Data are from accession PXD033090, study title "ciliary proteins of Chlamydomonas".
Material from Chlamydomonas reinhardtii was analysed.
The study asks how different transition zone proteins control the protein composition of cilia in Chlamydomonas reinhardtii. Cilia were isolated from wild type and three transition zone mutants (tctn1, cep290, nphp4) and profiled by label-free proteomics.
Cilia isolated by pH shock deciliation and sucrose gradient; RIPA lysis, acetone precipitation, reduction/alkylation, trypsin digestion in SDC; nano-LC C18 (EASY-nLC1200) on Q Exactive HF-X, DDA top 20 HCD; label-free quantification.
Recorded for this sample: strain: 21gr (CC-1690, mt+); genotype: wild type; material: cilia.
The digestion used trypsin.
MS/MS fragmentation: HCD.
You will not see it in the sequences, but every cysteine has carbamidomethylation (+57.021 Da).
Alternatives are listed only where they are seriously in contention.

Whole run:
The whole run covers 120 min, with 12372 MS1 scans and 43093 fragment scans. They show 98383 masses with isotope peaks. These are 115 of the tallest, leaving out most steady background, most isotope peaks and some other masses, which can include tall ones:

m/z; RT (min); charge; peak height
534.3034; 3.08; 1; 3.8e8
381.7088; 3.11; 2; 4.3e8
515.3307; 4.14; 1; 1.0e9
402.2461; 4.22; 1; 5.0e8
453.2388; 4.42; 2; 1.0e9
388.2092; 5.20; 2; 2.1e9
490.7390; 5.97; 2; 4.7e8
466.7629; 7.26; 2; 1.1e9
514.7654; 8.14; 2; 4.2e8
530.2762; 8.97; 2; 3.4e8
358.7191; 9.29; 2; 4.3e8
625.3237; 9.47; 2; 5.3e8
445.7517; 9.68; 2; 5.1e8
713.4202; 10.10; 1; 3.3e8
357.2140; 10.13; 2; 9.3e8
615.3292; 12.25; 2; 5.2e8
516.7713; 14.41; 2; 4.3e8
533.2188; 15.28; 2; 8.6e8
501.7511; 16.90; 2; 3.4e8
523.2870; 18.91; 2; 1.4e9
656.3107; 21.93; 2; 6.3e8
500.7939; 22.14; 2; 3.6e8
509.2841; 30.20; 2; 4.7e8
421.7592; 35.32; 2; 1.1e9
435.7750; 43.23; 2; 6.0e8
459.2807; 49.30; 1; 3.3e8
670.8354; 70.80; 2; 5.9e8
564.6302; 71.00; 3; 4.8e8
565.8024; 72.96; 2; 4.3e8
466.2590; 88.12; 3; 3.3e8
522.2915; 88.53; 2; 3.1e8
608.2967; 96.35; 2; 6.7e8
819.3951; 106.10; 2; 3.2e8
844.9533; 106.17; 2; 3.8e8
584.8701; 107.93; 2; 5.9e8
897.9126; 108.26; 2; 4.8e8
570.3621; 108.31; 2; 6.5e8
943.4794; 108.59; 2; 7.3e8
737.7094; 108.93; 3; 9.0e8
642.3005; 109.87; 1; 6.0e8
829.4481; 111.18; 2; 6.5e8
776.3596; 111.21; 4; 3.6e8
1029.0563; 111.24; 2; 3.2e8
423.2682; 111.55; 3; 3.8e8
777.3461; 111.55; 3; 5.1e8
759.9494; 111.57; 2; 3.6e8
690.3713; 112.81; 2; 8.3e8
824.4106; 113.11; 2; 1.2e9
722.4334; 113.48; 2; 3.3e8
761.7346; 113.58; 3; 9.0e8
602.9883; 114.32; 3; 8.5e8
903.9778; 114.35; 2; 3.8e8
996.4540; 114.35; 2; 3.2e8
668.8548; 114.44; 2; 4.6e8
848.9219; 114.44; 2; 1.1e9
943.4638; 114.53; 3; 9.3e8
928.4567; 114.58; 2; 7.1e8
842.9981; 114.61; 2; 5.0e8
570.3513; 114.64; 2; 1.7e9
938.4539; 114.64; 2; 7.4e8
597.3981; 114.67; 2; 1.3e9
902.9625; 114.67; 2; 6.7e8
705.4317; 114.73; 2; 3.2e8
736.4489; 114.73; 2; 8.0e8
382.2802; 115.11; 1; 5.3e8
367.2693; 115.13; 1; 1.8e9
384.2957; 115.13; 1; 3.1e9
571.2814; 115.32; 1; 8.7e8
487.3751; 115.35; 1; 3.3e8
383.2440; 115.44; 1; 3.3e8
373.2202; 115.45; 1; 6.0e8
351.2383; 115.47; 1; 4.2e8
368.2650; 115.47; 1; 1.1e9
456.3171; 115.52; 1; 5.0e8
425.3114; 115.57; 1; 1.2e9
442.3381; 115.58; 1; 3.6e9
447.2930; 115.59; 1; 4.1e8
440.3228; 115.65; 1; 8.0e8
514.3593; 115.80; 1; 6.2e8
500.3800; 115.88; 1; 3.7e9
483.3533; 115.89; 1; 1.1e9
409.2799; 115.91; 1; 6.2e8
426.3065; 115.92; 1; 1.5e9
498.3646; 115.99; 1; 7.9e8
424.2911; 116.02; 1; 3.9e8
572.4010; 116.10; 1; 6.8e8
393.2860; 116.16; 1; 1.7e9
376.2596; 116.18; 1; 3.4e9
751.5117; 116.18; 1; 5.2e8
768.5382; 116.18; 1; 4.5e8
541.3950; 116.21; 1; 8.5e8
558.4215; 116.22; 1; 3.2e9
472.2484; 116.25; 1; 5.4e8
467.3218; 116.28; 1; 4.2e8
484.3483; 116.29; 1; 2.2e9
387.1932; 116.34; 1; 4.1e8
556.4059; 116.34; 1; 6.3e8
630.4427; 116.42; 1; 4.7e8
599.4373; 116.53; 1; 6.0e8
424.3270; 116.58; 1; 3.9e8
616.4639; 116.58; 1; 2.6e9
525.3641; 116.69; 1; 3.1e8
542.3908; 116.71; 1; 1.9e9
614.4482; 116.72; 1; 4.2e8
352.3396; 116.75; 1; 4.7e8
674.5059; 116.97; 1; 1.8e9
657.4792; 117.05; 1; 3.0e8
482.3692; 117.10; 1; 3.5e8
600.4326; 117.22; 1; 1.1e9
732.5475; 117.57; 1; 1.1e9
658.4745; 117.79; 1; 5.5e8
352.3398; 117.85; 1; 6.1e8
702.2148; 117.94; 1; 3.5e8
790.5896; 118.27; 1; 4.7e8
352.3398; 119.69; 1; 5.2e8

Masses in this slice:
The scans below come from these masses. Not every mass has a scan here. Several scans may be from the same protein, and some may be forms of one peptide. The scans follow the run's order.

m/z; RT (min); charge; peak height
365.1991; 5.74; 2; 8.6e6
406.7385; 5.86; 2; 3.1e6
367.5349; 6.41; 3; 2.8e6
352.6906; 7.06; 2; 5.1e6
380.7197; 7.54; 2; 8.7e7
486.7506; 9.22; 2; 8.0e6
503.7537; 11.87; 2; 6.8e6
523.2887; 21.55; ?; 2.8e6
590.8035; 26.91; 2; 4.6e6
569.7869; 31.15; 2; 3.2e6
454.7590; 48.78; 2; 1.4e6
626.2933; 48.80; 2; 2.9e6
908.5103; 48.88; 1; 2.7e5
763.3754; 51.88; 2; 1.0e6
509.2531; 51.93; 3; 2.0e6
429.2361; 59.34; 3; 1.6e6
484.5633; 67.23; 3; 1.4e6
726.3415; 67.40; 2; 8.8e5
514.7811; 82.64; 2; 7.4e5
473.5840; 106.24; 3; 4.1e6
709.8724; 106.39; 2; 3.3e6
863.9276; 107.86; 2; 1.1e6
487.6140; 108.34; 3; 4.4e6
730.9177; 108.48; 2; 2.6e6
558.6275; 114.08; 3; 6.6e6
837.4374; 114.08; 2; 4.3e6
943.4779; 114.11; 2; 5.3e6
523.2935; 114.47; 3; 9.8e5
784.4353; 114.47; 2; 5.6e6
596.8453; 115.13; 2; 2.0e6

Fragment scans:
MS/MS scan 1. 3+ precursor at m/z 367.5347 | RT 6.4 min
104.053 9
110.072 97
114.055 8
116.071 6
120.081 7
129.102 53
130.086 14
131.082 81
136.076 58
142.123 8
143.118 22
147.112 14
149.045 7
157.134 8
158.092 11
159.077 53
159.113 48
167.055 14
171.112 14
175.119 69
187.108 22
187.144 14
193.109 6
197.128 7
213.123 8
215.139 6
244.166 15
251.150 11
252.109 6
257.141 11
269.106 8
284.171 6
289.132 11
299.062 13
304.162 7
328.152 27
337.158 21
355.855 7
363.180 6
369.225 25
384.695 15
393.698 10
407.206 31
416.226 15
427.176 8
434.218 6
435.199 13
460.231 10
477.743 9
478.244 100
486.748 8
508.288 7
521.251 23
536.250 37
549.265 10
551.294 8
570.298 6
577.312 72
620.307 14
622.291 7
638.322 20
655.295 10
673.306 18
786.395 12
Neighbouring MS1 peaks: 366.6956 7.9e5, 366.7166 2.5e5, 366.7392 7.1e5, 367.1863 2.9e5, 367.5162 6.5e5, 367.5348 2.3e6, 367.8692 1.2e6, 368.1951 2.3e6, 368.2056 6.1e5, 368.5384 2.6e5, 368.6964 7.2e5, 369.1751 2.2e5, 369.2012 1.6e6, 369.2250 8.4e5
Top candidate: KSVLHTMER (prob. 99%)
Annotated peaks:
- 104.053: imm. M
- 110.072: imm. H
- 158.092: y1-NH3
- 175.119: y1
- 304.162: y2
- 328.152: y5-H2O^2
- 337.158: y5^2
- 384.695: y6-H2O^2
- 393.698: y6^2
- 435.199: y3
- 477.743: y8-H2O^2
- 478.244: y8-NH3^2
- 486.748: y8^2
- 536.250: y4
- 655.295: y5-H2O
- 673.306: y5
- 786.395: y6

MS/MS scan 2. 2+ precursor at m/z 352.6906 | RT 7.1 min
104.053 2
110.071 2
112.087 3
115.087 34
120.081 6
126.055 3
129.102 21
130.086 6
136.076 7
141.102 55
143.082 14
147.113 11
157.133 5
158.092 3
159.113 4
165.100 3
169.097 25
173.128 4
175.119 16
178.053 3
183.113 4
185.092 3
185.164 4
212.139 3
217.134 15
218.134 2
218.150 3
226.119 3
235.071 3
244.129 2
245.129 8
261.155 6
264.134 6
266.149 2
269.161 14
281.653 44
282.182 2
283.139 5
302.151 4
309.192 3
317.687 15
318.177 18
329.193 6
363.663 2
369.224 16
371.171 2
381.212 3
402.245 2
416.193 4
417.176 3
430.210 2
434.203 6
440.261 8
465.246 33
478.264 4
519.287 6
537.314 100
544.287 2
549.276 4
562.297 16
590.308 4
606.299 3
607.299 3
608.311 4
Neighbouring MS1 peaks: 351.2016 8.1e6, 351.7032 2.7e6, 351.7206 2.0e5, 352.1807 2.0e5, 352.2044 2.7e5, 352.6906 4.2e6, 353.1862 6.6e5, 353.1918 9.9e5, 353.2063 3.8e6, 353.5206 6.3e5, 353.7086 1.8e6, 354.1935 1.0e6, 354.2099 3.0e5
Top candidate: AAPFGNK (prob. 95%)
Annotated peaks:
- 115.087: a2
- 120.081: imm. F
- 129.102: y1-H2O
- 130.086: y1-NH3
- 143.082: b2
- 147.113: y1
- 212.139: a3
- 244.129: y2-NH3
- 261.155: y2
- 281.653: y5^2
- 302.151: internal PFG
- 318.177: y3
- 416.193: internal PFGN
- 465.246: y4
- 562.297: y5

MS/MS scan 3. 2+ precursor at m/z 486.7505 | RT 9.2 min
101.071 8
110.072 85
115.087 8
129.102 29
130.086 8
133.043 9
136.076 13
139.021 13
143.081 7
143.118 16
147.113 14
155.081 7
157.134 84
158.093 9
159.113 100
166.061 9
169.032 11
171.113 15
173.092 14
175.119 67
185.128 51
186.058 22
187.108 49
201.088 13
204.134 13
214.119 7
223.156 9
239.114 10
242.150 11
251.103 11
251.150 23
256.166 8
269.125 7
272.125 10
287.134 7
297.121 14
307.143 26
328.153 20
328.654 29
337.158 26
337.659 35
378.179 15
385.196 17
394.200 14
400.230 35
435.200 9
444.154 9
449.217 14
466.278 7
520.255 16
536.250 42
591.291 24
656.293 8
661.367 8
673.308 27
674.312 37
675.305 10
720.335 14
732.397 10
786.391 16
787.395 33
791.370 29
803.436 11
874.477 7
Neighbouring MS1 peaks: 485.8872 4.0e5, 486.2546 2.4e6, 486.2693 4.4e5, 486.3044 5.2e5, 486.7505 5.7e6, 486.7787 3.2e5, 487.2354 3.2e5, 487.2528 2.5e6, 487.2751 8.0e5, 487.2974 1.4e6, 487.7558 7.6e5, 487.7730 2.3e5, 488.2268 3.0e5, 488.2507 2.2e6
Relative to scan 1, the neutral mass is about 128.10 Da lighter. Shared peaks include scan 1's y1, y3, y4, y5, y5^2 and y6.
Top candidate: SVLHTMER (prob. 99%)
Annotated peaks:
- 110.072: imm. H
- 158.093: y1-NH3
- 159.113: a2
- 175.119: y1
- 187.108: b2
- 287.134: y2-NH3
- 328.153: y5-H2O^2
- 337.158: y5^2
- 435.200: y3
- 536.250: y4
- 673.308: y5
- 786.391: y6

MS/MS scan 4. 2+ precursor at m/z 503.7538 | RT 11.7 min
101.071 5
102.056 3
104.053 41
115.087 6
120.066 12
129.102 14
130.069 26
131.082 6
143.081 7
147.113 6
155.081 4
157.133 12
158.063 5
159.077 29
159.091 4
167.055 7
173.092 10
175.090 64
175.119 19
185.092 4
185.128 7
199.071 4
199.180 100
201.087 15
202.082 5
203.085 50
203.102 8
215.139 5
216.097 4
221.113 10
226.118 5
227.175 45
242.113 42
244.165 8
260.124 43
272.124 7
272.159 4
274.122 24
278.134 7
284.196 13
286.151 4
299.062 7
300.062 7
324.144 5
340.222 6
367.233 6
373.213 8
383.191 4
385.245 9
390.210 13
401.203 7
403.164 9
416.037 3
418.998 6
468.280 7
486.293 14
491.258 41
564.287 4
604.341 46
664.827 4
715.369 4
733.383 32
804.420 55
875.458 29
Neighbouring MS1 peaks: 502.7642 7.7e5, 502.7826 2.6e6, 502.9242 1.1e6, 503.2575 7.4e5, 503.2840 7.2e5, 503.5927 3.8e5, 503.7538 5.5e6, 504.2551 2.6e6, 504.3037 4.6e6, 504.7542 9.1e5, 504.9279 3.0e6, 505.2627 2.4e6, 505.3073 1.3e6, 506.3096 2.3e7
Top candidate: MAAEITSQR (prob. 99%)
Annotated peaks:
- 101.071: imm. Q
- 102.056: imm. E
- 104.053: imm. M
- 115.087: internal AA-CO
- 143.081: internal AA
- 173.092: internal AE-CO
- 175.090: a2
- 175.119: y1
- 201.087: internal AE
- 203.085: b2
- 215.139: internal IT
- 216.097: internal SQ
- 272.124: internal AAE
- 274.122: b3
- 286.151: y2-NH3
- 390.210: y3
- 403.164: b4
- 491.258: y4
- 604.341: y5
- 715.369: y6-H2O
- 733.383: y6
- 804.420: y7
- 875.458: y8

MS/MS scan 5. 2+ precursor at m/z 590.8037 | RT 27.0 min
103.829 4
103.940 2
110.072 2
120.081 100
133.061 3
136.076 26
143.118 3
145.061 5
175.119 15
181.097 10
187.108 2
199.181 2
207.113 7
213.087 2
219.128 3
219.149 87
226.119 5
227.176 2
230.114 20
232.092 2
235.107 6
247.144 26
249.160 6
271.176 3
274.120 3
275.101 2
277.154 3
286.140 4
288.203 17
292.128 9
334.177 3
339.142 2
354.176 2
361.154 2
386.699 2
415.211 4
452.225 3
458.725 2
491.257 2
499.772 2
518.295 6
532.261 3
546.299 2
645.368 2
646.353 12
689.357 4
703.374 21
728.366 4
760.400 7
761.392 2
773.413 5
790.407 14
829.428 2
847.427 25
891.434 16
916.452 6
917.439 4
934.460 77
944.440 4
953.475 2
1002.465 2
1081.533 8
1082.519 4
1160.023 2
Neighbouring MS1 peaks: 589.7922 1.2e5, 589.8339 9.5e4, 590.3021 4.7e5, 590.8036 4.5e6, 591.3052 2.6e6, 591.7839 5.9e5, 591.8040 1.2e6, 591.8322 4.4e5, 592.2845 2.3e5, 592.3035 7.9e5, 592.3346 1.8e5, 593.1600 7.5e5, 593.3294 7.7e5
Top candidate: VFSGSGGATELR (prob. 99%)
Annotated peaks:
- 120.081: imm. F
- 145.061: internal SG
- 175.119: y1
- 207.113: internal FS-CO
- 219.149: a2
- 230.114: internal GAT
- 232.092: internal SGS
- 235.107: internal FS
- 247.144: b2
- 271.176: y2-NH3
- 274.120: internal FSG-H2O
- 288.203: y2
- 292.128: internal FSG
- 334.177: b3
- 386.699: y8-H2O^2
- 415.211: y9-H2O^2
- 458.725: y10-H2O^2
- 518.295: y4
- 532.261: y11-H2O^2
- 646.353: y6
- 703.374: y7
- 790.407: y8
- 847.427: y9
- 916.452: y10-H2O
- 917.439: y10-NH3
- 934.460: y10
- 1081.533: y11

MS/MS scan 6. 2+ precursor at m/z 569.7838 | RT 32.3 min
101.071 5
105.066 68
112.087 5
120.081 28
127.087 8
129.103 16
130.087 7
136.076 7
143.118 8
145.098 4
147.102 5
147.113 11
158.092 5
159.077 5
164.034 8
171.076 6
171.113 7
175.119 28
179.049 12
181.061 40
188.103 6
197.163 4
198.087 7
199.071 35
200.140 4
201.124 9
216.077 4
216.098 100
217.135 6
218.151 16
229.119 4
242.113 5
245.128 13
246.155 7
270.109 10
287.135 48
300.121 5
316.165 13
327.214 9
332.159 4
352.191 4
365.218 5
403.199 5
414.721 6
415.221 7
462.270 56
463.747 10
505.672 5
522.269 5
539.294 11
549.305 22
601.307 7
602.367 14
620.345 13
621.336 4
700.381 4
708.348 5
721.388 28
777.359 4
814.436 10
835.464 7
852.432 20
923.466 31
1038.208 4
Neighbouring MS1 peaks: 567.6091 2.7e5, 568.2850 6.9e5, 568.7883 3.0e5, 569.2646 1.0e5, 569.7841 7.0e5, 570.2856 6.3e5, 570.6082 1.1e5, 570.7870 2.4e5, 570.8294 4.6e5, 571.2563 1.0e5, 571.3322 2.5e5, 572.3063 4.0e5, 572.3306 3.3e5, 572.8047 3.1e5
Top candidate: SQAMTASPFAK (prob. 99%)
Annotated peaks:
- 101.071: imm. Q
- 120.081: imm. F
- 129.103: y1-H2O
- 130.087: y1-NH3
- 147.113: y1
- 159.077: internal AS
- 188.103: a2
- 198.087: b2-H2O
- 199.071: b2-NH3
- 200.140: y2-H2O
- 201.124: y2-NH3
- 216.098: b2
- 217.135: internal PF-CO
- 218.151: y2
- 245.128: internal PF
- 270.109: b3-NH3
- 287.135: b3
- 316.165: internal PFA
- 332.159: internal SPF
- 352.191: y7-H2O^2
- 365.218: y3
- 403.199: internal ASPF
- 462.270: y4
- 549.305: y5
- 620.345: y6
- 721.388: y7
- 852.432: y8
- 923.466: y9

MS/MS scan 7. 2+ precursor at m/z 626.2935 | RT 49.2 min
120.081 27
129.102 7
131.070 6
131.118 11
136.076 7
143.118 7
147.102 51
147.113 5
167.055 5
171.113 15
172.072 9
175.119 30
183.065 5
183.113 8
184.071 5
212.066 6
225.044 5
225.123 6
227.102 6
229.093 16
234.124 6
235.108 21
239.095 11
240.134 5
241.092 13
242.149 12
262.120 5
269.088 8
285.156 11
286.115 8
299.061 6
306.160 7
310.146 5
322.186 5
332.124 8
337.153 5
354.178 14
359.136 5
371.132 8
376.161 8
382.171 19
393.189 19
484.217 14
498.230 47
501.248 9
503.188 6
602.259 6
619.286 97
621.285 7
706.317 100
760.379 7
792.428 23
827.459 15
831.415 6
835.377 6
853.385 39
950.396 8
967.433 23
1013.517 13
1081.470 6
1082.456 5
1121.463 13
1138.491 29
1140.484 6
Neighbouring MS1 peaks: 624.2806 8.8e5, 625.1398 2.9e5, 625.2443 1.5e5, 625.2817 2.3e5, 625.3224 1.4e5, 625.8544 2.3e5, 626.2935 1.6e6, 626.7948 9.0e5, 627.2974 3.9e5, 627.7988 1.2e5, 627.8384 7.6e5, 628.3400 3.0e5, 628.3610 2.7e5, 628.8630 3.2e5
Top candidate: IGNNFSPESMR (prob. 99%)
Annotated peaks:
- 120.081: imm. F
- 143.118: a2
- 171.113: b2
- 172.072: internal GN
- 175.119: y1
- 227.102: internal PE
- 229.093: internal NN
- 234.124: internal NF-CO
- 235.108: internal FS
- 262.120: internal NF
- 285.156: b3
- 286.115: internal GNN
- 306.160: y2
- 310.146: y5^2
- 376.161: y3-NH3
- 382.171: b4-NH3
- 393.189: y3
- 484.217: y8^2
- 602.259: y5-NH3
- 619.286: y5
- 706.317: y6
- 835.377: y7-H2O
- 853.385: y7
- 950.396: y8-NH3
- 967.433: y8
- 1081.470: y9
- 1121.463: y10-NH3
- 1138.491: y10

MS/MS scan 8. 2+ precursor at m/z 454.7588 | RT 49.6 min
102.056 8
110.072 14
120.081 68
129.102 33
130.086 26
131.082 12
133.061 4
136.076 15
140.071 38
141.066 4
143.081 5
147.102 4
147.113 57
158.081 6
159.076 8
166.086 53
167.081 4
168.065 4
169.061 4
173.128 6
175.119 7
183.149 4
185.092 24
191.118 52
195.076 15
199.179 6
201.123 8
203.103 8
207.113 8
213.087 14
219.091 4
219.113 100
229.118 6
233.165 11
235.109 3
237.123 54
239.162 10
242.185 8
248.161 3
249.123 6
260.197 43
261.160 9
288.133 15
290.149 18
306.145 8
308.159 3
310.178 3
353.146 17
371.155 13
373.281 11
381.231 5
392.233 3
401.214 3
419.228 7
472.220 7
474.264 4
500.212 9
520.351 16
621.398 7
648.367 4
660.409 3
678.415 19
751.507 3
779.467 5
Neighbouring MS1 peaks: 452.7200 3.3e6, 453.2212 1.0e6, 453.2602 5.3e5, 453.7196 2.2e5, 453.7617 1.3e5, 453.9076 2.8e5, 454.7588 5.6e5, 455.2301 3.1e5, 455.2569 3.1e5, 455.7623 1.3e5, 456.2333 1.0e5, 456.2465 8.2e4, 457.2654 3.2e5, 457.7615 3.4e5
Top candidate: ETGTFILK (prob. 99%)
Annotated peaks:
- 102.056: a1
- 120.081: imm. F
- 129.102: y1-H2O
- 130.086: y1-NH3
- 147.113: y1
- 203.103: a2
- 213.087: b2-H2O
- 242.185: y2-H2O
- 260.197: y2
- 288.133: internal GTF-H2O
- 306.145: internal GTF
- 371.155: b4-H2O
- 373.281: y3
- 381.231: y7-H2O^2
- 419.228: internal GTFI
- 520.351: y4
- 621.398: y5
- 660.409: y6-H2O
- 678.415: y6
- 779.467: y7

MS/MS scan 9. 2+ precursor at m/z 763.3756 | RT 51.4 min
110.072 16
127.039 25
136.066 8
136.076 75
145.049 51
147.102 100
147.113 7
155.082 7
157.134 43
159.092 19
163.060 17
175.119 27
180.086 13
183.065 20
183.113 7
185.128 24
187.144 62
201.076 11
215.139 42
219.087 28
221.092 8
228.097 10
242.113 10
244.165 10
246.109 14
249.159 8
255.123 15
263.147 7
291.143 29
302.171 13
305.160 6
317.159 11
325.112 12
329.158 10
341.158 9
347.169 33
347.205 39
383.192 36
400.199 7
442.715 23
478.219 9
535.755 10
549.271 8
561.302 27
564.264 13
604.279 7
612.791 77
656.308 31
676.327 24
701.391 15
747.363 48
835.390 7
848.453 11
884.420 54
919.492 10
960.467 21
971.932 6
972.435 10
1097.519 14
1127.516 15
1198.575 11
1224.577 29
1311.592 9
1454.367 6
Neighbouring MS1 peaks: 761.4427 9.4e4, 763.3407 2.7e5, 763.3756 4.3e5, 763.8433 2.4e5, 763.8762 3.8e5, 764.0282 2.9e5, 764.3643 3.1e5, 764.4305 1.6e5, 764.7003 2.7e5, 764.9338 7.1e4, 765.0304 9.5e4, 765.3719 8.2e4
Top candidate: TLSPGWHADVDTAR (prob. 99%)
Annotated peaks:
- 110.072: imm. H
- 155.082: internal PG
- 159.092: imm. W
- 175.119: y1
- 187.144: a2
- 215.139: b2
- 242.113: internal SPG
- 302.171: b3
- 341.158: internal PGW
- 347.205: y3
- 442.715: y8^2
- 478.219: internal PGWH
- 535.755: y9^2
- 561.302: y5
- 564.264: y10^2
- 604.279: y11-NH3^2
- 612.791: y11^2
- 656.308: y12^2
- 676.327: y6
- 747.363: y7
- 884.420: y8
- 1127.516: y10
- 1224.577: y11

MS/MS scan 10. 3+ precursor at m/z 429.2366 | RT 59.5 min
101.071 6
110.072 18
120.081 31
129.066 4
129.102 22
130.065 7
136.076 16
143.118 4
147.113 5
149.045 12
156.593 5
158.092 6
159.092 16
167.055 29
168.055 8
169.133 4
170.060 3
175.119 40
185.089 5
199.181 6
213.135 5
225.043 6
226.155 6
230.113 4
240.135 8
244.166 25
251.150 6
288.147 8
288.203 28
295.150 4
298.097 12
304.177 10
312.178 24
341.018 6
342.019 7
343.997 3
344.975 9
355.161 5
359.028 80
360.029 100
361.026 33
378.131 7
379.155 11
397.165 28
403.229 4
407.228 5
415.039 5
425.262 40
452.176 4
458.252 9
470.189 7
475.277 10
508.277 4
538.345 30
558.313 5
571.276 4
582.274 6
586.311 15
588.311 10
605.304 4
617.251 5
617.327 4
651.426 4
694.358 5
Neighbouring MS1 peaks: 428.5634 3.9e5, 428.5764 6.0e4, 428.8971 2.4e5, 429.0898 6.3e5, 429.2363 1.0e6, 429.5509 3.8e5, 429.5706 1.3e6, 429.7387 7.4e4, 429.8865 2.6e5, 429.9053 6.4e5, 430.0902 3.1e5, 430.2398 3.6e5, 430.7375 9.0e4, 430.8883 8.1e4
Top candidate: EKDDFLLLHR (prob. 99%)
Annotated peaks:
- 110.072: imm. H
- 120.081: imm. F
- 156.593: y2^2
- 158.092: y1-NH3
- 175.119: y1
- 213.135: y3^2
- 240.135: b2-H2O
- 295.150: y2-NH3
- 312.178: y2
- 355.161: b3-H2O
- 378.131: internal DDF
- 425.262: y3
- 470.189: b4-H2O
- 538.345: y4
- 617.251: b5-H2O
- 651.426: y5

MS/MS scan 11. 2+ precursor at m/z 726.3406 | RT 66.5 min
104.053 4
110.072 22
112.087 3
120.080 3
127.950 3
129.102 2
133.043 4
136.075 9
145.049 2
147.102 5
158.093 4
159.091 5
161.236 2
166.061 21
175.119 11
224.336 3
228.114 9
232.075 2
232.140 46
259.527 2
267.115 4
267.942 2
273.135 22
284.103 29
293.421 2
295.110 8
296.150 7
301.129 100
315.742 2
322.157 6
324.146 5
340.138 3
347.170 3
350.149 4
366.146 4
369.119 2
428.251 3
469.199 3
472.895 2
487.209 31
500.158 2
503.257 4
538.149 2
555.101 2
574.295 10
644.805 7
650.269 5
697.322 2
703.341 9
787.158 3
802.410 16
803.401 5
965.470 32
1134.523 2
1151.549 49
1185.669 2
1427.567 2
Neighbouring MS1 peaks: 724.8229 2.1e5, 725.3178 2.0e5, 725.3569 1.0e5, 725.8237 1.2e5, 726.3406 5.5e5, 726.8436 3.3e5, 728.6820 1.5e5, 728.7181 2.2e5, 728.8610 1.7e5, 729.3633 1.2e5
Top candidate: YHWYVEAGVDGR (prob. 99%)
Annotated peaks:
- 110.072: imm. H
- 112.087: imm. R-NH3
- 136.075: imm. Y
- 158.093: y1-NH3
- 159.091: imm. W
- 175.119: y1
- 232.140: y2
- 273.135: a2
- 296.150: internal HW-CO
- 301.129: b2
- 322.157: internal WY-CO
- 324.146: internal HW
- 347.170: y3
- 350.149: internal WY
- 469.199: b3-H2O
- 487.209: b3
- 503.257: y5
- 574.295: y6
- 644.805: y11^2
- 650.269: b4
- 703.341: y7
- 802.410: y8
- 965.470: y9
- 1134.523: y10-NH3
- 1151.549: y10

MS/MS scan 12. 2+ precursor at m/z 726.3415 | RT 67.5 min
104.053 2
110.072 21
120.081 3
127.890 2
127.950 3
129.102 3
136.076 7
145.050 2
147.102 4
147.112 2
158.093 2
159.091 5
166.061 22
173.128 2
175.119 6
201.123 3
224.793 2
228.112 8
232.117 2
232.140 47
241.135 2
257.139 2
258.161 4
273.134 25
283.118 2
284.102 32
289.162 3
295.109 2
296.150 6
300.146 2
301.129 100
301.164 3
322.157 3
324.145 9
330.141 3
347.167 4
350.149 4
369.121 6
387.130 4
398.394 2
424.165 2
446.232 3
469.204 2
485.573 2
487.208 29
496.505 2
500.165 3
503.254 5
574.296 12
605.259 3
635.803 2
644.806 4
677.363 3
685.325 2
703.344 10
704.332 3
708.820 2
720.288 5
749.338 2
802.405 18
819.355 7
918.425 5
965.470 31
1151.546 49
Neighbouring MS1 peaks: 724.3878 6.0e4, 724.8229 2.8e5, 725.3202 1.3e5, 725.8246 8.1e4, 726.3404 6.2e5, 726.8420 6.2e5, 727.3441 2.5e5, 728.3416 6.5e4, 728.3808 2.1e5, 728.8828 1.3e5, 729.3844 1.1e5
Same precursor as scan 11. The peaks in common include that scan's y3, y5, y6, y7, y8, y9, y10 and y11^2.
Top candidate: YHWYVEAGVDGR (prob. 99%)
Annotated peaks:
- 110.072: imm. H
- 136.076: imm. Y
- 158.093: y1-NH3
- 159.091: imm. W
- 175.119: y1
- 232.140: y2
- 273.134: a2
- 283.118: b2-H2O
- 296.150: internal HW-CO
- 301.129: b2
- 322.157: internal WY-CO
- 324.145: internal HW
- 330.141: y3-NH3
- 347.167: y3
- 350.149: internal WY
- 446.232: y4
- 487.208: b3
- 503.254: y5
- 574.296: y6
- 635.803: y11-H2O^2
- 644.806: y11^2
- 685.325: y7-H2O
- 703.344: y7
- 749.338: b5
- 802.405: y8
- 965.470: y9
- 1151.546: y10

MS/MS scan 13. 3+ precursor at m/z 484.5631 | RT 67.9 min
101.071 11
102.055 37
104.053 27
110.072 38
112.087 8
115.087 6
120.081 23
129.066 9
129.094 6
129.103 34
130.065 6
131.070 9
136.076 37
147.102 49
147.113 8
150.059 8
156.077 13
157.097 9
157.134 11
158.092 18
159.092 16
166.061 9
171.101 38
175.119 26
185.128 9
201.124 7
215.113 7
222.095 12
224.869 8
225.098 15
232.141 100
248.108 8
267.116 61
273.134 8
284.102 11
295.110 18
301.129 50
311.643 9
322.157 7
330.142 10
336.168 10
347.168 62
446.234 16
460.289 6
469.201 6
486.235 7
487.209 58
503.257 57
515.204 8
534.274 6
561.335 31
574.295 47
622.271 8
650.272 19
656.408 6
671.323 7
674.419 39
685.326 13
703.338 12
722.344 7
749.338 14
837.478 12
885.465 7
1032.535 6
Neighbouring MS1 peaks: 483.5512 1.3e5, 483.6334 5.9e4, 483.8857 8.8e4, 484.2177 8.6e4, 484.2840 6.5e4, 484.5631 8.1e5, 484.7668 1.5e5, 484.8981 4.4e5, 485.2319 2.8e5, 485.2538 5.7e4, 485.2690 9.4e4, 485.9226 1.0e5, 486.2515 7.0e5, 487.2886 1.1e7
Same neutral mass as scan 11, at another charge. The peaks in common include that scan's b3, b4, y1, y2, y3, y5, y6 and y7.
Top candidate: YHWYVEAGVDGR (prob. 99%)
Annotated peaks:
- 101.071: internal AG-CO
- 102.055: imm. E
- 110.072: imm. H
- 112.087: imm. R-NH3
- 129.066: internal AG
- 129.103: internal GV-CO
- 136.076: imm. Y
- 157.097: internal GV
- 158.092: y1-NH3
- 159.092: imm. W
- 175.119: y1
- 215.113: y2-NH3
- 232.141: y2
- 273.134: a2
- 301.129: b2
- 330.142: y3-NH3
- 347.168: y3
- 446.234: y4
- 469.201: b3-H2O
- 486.235: y5-NH3
- 487.209: b3
- 503.257: y5
- 574.295: y6
- 650.272: b4
- 685.326: y7-H2O
- 703.338: y7
- 749.338: b5

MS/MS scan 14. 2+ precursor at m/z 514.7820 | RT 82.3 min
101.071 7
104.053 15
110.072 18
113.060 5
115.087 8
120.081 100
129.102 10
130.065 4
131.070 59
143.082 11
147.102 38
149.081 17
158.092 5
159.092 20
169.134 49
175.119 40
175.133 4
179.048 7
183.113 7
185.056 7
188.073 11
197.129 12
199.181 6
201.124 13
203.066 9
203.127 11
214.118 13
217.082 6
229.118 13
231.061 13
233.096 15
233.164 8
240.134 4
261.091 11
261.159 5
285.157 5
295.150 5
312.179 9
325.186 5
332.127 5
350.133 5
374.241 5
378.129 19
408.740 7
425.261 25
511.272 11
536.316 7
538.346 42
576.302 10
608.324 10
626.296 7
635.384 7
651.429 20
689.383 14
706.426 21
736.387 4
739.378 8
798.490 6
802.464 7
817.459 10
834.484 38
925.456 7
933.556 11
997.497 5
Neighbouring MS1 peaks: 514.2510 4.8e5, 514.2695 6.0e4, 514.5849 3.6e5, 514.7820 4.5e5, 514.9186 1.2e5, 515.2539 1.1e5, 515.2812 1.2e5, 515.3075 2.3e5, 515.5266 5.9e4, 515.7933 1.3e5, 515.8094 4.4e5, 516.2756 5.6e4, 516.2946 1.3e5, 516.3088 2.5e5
Relative to scan 10, the neutral mass is about 257.14 Da lighter. Shared peaks include scan 10's y1, y2, y3, y4 and y5.
Top candidate: DDFLLLHR (prob. 99%)
Annotated peaks:
- 110.072: imm. H
- 120.081: imm. F
- 158.092: y1-NH3
- 175.119: y1
- 203.066: a2
- 231.061: b2
- 295.150: y2-NH3
- 312.179: y2
- 350.133: a3
- 374.241: internal FLL
- 378.129: b3
- 425.261: y3
- 538.346: y4
- 651.429: y5

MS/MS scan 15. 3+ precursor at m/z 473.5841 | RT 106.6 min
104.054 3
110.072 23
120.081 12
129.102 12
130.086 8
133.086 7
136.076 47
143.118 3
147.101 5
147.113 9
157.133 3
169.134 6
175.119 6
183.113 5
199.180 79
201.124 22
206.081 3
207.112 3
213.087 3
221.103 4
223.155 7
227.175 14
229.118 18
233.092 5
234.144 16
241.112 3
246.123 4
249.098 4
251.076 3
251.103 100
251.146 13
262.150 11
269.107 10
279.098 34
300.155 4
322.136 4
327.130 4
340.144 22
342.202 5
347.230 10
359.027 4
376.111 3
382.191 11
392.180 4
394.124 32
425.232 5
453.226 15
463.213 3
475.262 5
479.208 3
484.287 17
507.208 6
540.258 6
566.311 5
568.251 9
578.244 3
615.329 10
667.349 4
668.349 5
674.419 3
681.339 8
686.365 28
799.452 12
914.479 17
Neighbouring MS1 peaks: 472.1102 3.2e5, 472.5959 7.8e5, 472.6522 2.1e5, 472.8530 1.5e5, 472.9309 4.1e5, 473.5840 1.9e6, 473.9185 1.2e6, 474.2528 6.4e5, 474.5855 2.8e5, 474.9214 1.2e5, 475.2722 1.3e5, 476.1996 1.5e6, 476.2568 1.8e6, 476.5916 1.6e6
Top candidate: LLDYDIAMHISK (prob. 99%)
Annotated peaks:
- 104.054: imm. M
- 110.072: imm. H
- 129.102: y1-H2O
- 130.086: y1-NH3
- 136.076: imm. Y
- 147.113: y1
- 199.180: a2
- 227.175: b2
- 234.144: y2
- 300.155: internal DIA
- 340.144: internal AMH
- 342.202: b3
- 347.230: y3
- 382.191: internal MHI
- 392.180: internal LDY
- 394.124: internal DYD
- 453.226: internal IAMH
- 484.287: y4
- 507.208: internal LDYD
- 615.329: y5
- 668.349: y6-H2O
- 686.365: y6
- 799.452: y7
- 914.479: y8

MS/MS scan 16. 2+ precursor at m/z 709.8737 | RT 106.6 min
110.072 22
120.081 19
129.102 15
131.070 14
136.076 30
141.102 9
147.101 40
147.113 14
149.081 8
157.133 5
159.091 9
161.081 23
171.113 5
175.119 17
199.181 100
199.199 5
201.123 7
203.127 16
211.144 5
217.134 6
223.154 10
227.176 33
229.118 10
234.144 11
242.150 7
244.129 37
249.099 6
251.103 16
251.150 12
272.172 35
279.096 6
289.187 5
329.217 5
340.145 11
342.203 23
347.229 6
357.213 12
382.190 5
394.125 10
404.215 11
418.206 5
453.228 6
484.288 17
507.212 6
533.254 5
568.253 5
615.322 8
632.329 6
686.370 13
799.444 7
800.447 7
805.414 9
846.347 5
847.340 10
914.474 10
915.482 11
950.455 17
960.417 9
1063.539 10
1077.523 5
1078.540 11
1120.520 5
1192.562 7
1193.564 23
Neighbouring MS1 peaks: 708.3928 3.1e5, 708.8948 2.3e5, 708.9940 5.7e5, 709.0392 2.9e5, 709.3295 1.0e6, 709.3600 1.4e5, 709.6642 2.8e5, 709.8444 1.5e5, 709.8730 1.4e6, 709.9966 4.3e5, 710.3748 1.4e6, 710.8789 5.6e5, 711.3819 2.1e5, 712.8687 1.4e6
Same neutral mass as scan 15, in a different charge state and at about the same time. Recurring here: that scan's y1, y2, y3, y4, y5, y6, y7 and y8.
Top candidate: LLDYDIAMHISK (prob. 99%)
Annotated peaks:
- 110.072: imm. H
- 129.102: y1-H2O
- 136.076: imm. Y
- 147.113: y1
- 199.181: a2
- 227.176: b2
- 234.144: y2
- 329.217: y3-H2O
- 340.145: internal AMH
- 342.203: b3
- 347.229: y3
- 382.190: internal MHI
- 394.125: internal DYD
- 453.228: internal IAMH
- 484.288: y4
- 615.322: y5
- 686.370: y6
- 799.444: y7
- 800.447: y7 iso1
- 914.474: y8
- 1077.523: y9
- 1192.562: y10

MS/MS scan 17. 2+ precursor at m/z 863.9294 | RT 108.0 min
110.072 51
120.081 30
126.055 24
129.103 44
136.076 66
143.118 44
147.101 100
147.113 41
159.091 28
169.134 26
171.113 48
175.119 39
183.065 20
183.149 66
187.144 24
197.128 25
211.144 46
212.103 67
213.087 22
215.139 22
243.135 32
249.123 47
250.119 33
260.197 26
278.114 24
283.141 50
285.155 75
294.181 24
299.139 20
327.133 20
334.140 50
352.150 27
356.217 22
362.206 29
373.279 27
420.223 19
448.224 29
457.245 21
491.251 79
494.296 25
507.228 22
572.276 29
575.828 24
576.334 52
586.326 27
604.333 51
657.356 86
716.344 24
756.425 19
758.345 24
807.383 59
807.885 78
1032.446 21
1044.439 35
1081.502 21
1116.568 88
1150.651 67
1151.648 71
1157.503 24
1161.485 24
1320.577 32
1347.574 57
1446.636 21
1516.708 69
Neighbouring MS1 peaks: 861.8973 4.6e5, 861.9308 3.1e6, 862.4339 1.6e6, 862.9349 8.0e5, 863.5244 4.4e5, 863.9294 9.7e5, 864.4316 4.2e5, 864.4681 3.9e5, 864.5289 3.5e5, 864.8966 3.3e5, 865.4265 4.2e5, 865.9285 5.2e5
Top candidate: LPPVYINGDADAYYR (prob. 99%)
Annotated peaks:
- 136.076: imm. Y
- 175.119: y1
- 183.149: a2
- 211.144: b2
- 572.276: y4
- 758.345: y6
- 807.383: y14^2
- 807.885: y14^2 iso1
- 1044.439: y9
- 1320.577: y11
- 1516.708: y13

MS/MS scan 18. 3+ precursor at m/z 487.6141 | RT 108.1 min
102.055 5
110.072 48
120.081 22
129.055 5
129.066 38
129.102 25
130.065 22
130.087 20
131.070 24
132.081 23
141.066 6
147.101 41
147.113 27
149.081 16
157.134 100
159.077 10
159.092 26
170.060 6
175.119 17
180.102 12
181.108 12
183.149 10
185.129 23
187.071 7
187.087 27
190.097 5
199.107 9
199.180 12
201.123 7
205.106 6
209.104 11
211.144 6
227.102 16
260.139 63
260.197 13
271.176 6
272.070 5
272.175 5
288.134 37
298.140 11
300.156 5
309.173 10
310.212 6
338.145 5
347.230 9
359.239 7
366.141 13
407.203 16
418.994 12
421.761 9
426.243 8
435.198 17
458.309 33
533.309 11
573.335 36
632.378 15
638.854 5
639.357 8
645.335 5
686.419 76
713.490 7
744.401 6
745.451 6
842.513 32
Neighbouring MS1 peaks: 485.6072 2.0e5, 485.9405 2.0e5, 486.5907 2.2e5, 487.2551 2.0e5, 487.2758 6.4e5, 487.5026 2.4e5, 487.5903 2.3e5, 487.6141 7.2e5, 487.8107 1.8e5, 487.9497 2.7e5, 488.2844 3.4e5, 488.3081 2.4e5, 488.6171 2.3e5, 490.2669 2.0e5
Top candidate: ALPEAHPLVWSLK (prob. 99%)
Annotated peaks:
- 102.055: imm. E
- 110.072: imm. H
- 129.102: y1-H2O
- 130.087: y1-NH3
- 147.113: y1
- 157.134: a2
- 159.092: imm. W
- 185.129: b2
- 260.197: y2
- 298.140: internal PEA
- 310.212: internal PLV
- 338.145: internal EAH
- 347.230: y3
- 421.761: y7^2
- 426.243: y11^3
- 435.198: internal PEAH
- 533.309: y4
- 632.378: y5
- 638.854: y11^2
- 639.357: y11^2 iso1
- 645.335: internal PEAHPL
- 842.513: y7
Probable second peptide in the scan: TWLDVAIR (2+, m/z 487.28): y1 175.119, b2 288.134, y3 359.239, y4 458.309, y5 573.335, y6 686.419

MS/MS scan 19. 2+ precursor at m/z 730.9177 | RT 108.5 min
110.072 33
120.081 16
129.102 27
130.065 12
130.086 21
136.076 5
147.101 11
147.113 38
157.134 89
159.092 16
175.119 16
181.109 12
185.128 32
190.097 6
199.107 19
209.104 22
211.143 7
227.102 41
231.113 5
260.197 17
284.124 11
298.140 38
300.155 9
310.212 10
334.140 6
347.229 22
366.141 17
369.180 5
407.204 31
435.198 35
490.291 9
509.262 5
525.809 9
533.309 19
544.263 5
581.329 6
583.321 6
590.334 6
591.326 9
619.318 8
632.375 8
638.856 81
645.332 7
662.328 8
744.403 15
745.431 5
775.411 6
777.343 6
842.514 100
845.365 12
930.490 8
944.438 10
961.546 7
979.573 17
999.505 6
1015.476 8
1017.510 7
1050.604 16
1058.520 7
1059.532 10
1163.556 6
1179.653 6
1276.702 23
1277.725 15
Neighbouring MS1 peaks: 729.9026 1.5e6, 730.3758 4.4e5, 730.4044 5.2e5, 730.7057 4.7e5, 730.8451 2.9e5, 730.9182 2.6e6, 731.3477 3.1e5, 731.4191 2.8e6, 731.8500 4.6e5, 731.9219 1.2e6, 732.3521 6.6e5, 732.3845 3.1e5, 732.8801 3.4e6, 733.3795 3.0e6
Same neutral mass as scan 18, at another charge and at about the same time. Recurring here: that scan's b2, y1, y2, y3, y4, y5, y7 and y11^2.
Top candidate: ALPEAHPLVWSLK (prob. 99%)
Annotated peaks:
- 110.072: imm. H
- 129.102: y1-H2O
- 130.086: y1-NH3
- 147.113: y1
- 157.134: a2
- 159.092: imm. W
- 181.109: internal AH-CO
- 185.128: b2
- 199.107: internal PE-CO
- 209.104: internal AH
- 211.143: internal LP
- 227.102: internal PE
- 260.197: y2
- 298.140: internal PEA
- 310.212: internal PLV
- 347.229: y3
- 435.198: internal PEAH
- 490.291: y8^2
- 525.809: y9^2
- 533.309: y4
- 581.329: y10-H2O^2
- 583.321: internal PLVWS
- 590.334: y10^2
- 591.326: a6
- 619.318: b6
- 632.375: y5
- 638.856: y11^2
- 645.332: internal PEAHPL
- 842.514: y7
- 979.573: y8
- 1050.604: y9
- 1179.653: y10
- 1276.702: y11

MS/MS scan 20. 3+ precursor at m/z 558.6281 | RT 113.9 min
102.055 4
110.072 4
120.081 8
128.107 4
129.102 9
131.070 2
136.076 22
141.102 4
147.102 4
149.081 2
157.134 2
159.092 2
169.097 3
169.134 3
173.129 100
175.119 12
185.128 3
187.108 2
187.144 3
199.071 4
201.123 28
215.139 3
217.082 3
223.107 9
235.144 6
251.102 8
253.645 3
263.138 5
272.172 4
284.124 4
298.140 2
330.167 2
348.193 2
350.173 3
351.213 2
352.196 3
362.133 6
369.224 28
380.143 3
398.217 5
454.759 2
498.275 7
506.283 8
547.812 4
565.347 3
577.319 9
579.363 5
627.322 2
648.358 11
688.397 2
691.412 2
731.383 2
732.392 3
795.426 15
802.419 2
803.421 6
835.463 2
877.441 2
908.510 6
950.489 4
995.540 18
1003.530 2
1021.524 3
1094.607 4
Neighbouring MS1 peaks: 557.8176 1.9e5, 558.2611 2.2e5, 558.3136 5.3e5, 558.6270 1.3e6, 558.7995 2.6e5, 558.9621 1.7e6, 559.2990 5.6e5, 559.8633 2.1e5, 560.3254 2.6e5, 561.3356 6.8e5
Top candidate: SLESYVSLFAAHPPR (prob. 99%)
Annotated peaks:
- 102.055: imm. E
- 110.072: imm. H
- 120.081: imm. F
- 136.076: imm. Y
- 169.097: internal VS-H2O
- 173.129: a2
- 175.119: y1
- 187.108: internal VS
- 199.071: internal ES-H2O
- 201.123: b2
- 217.082: internal ES
- 223.107: internal SY-CO
- 235.144: internal YV-CO
- 251.102: internal SY
- 253.645: y4^2
- 263.138: internal YV
- 272.172: y2
- 330.167: b3
- 348.193: internal SLF
- 350.173: internal SYV
- 351.213: y3-H2O
- 352.196: y3-NH3
- 362.133: internal ESY-H2O
- 369.224: y3
- 380.143: internal ESY
- 398.217: y7^2
- 454.759: y8^2
- 498.275: y9^2
- 506.283: y4
- 547.812: y10^2
- 577.319: y5
- 648.358: y6
- 795.426: y7
- 908.510: y8
- 995.540: y9
- 1094.607: y10

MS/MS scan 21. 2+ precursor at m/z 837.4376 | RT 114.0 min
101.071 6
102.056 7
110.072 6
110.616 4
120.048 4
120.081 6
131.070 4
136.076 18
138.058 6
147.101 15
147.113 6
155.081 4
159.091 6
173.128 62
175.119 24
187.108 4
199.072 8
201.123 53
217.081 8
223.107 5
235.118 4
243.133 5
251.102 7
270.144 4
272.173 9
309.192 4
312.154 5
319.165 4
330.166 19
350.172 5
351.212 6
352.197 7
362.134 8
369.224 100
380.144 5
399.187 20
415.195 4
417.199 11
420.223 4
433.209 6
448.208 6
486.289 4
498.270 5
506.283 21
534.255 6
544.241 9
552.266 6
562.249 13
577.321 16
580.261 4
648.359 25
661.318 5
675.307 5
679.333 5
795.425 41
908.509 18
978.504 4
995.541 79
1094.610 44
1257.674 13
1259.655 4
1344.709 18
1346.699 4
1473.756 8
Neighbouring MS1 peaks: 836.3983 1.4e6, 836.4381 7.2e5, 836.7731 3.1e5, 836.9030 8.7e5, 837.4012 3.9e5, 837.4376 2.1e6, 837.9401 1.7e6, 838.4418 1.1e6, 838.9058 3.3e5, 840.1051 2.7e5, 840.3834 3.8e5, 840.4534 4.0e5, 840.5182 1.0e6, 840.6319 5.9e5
The same neutral mass as scan 20, at another charge and at about the same time. Shared peaks include that scan's y4, y5, y6, y7, y8, y9, y9^2 and y10.
Top candidate: SLESYVSLFAAHPPR (prob. 99%)
Annotated peaks:
- 102.056: imm. E
- 110.072: imm. H
- 120.081: imm. F
- 136.076: imm. Y
- 173.128: a2
- 175.119: y1
- 187.108: internal VS
- 199.072: internal ES-H2O
- 201.123: b2
- 217.081: internal ES
- 223.107: internal SY-CO
- 235.118: internal HP
- 243.133: internal LE
- 251.102: internal SY
- 272.173: y2
- 312.154: b3-H2O
- 330.166: b3
- 350.172: internal SYV
- 351.212: y3-H2O
- 352.197: y3-NH3
- 362.134: internal ESY-H2O
- 369.224: y3
- 380.144: internal ESY
- 399.187: b4-H2O
- 417.199: b4
- 498.270: y9^2
- 506.283: y4
- 552.266: a5
- 562.249: b5-H2O
- 577.321: y5
- 580.261: b5
- 648.359: y6
- 661.318: b6-H2O
- 679.333: b6
- 795.425: y7
- 908.509: y8
- 995.541: y9
- 1094.610: y10
- 1257.674: y11
- 1344.709: y12
- 1473.756: y13

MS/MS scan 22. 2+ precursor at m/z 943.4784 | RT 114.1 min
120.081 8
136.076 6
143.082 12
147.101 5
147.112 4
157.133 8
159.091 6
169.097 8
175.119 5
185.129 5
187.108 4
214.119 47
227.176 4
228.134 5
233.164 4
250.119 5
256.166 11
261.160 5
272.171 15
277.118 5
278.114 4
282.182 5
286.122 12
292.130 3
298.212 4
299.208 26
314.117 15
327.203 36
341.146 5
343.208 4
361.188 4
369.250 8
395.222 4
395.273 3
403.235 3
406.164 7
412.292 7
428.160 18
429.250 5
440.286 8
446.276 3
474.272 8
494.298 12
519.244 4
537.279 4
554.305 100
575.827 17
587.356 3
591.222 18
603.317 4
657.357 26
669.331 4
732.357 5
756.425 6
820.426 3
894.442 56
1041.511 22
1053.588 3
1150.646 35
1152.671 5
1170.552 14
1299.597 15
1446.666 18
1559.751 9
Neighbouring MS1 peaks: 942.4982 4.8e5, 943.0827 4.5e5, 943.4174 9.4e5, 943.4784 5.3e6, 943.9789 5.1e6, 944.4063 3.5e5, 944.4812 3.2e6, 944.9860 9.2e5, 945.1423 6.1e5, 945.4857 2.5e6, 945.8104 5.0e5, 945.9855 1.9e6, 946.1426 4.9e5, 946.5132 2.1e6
Top candidate: AAAILFEEFPQDPNAPR (prob. 99%)
Annotated peaks:
- 120.081: imm. F
- 143.082: b2
- 157.133: internal AI-CO
- 169.097: internal AP
- 175.119: y1
- 185.129: internal AI
- 214.119: b3
- 227.176: internal IL
- 233.164: internal LF-CO
- 256.166: internal AAI
- 261.160: internal LF
- 272.171: y2
- 277.118: internal FE
- 298.212: internal AIL
- 299.208: a4
- 327.203: b4
- 341.146: internal PQD
- 343.208: y3
- 369.250: internal AAIL
- 406.164: internal FEE
- 412.292: a5
- 440.286: b5
- 519.244: internal LFEE
- 537.279: y5-NH3
- 554.305: y5
- 587.356: b6
- 669.331: y6
- 894.442: y8
- 1041.511: y9
- 1170.552: y10
- 1299.597: y11
- 1446.666: y12
- 1559.751: y13

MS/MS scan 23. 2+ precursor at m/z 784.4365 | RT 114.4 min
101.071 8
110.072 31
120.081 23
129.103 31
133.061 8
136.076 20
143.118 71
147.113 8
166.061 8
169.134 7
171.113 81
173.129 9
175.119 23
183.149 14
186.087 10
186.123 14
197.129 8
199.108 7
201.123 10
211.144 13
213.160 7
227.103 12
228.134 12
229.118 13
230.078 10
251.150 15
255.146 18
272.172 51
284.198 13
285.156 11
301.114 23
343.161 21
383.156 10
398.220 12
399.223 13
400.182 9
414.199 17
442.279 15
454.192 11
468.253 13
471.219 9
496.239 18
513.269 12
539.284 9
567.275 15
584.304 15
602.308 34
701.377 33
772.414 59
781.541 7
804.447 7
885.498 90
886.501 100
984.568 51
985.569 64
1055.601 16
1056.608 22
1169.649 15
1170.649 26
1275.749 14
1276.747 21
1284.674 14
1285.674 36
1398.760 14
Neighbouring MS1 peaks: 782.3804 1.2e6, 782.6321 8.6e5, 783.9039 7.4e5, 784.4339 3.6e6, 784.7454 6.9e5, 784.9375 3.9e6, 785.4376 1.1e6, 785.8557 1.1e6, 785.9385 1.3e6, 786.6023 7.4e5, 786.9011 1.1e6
Top candidate: AVLDNAVLAVCGLPR (prob. 99%)
Annotated peaks:
- 143.118: a2
- 171.113: b2
- 175.119: y1
- 183.149: internal LP-CO
- 186.087: internal NA
- 201.123: internal LD-CO
- 211.144: internal LP
- 213.160: internal VL
- 229.118: internal LD
- 230.078: internal DN
- 255.146: y2-NH3
- 272.172: y2
- 284.198: b3
- 285.156: internal NAV
- 301.114: internal DNA
- 343.161: internal LDN
- 399.223: b4
- 400.182: internal DNAV
- 414.199: internal LDNA
- 442.279: y4
- 496.239: b5-NH3
- 513.269: b5
- 567.275: b6-NH3
- 584.304: b6
- 602.308: y5
- 701.377: y6
- 772.414: y7
- 885.498: y8
- 886.501: y8 iso1
- 984.568: y9
- 1055.601: y10
- 1169.649: y11
- 1284.674: y12

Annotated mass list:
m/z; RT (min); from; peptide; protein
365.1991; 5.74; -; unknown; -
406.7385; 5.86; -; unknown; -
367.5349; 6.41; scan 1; KSVLHTMER; Dynein axonemal heavy chain 7 (A0A2K3E486)
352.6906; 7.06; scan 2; AAPFGNK; Dynein axonemal heavy chain 7 (A0A2K3E486)
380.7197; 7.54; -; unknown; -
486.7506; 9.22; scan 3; SVLHTMER; Dynein axonemal heavy chain 7 (A0A2K3E486)
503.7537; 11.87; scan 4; MAAEITSQR; Dynein axonemal heavy chain 7 (A0A2K3E486)
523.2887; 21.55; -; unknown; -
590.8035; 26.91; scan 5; VFSGSGGATELR; Dynein axonemal heavy chain 7 (A0A2K3E486)
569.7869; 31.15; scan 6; SQAMTASPFAK; Dynein axonemal heavy chain 7 (A0A2K3E486)
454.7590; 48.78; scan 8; ETGTFILK; Dynein axonemal heavy chain 7 (A0A2K3E486)
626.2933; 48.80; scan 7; IGNNFSPESMR; Dynein axonemal heavy chain 7 (A0A2K3E486)
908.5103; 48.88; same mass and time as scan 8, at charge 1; ETGTFILK; Dynein axonemal heavy chain 7 (A0A2K3E486)
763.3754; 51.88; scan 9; TLSPGWHADVDTAR; Dynein axonemal heavy chain 7 (A0A2K3E486)
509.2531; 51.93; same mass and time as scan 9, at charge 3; TLSPGWHADVDTAR; Dynein axonemal heavy chain 7 (A0A2K3E486)
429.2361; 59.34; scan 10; EKDDFLLLHR; Dynein axonemal heavy chain 7 (A0A2K3E486)
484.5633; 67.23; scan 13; YHWYVEAGVDGR; Dynein axonemal heavy chain 7 (A0A2K3E486)
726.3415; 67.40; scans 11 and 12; YHWYVEAGVDGR; Dynein axonemal heavy chain 7 (A0A2K3E486)
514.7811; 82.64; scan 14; DDFLLLHR; Dynein axonemal heavy chain 7 (A0A2K3E486)
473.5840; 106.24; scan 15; LLDYDIAMHISK; Dynein axonemal heavy chain 7 (A0A2K3E486)
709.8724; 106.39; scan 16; LLDYDIAMHISK; Dynein axonemal heavy chain 7 (A0A2K3E486)
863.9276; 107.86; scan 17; LPPVYINGDADAYYR; Dynein axonemal heavy chain 7 (A0A2K3E486)
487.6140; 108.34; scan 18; ALPEAHPLVWSLK; Dynein axonemal heavy chain 7 (A0A2K3E486)
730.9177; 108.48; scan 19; ALPEAHPLVWSLK; Dynein axonemal heavy chain 7 (A0A2K3E486)
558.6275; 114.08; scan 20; SLESYVSLFAAHPPR; Dynein axonemal heavy chain 7 (A0A2K3E486)
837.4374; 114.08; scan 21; SLESYVSLFAAHPPR; Dynein axonemal heavy chain 7 (A0A2K3E486)
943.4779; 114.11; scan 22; AAAILFEEFPQDPNAPR; Dynein axonemal heavy chain 7 (A0A2K3E486)
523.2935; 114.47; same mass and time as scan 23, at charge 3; AVLDNAVLAVCGLPR; Dynein axonemal heavy chain 7 (A0A2K3E486)
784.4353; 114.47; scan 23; AVLDNAVLAVCGLPR; Dynein axonemal heavy chain 7 (A0A2K3E486)
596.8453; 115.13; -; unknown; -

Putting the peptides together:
- Scans 1, 2, 3, 4, 5, 6, 7, 8, 9, 10, 11, 12, 13, 14, 15, 16, 17, 18, 19, 20, 21, 22 and 23: 18 peptides of Dynein axonemal heavy chain 7 (CHLRE_02g141606v5, A0A2K3E486). These scans cover residues 18-30, 66-74, 90-96, 108-135, 240-251, 344-357, 437-451, 468-482, 526-540, 582-590, 743-752, 923-934, 993-1004, 1041-1048 and 1066-1076 of its 4152 residues.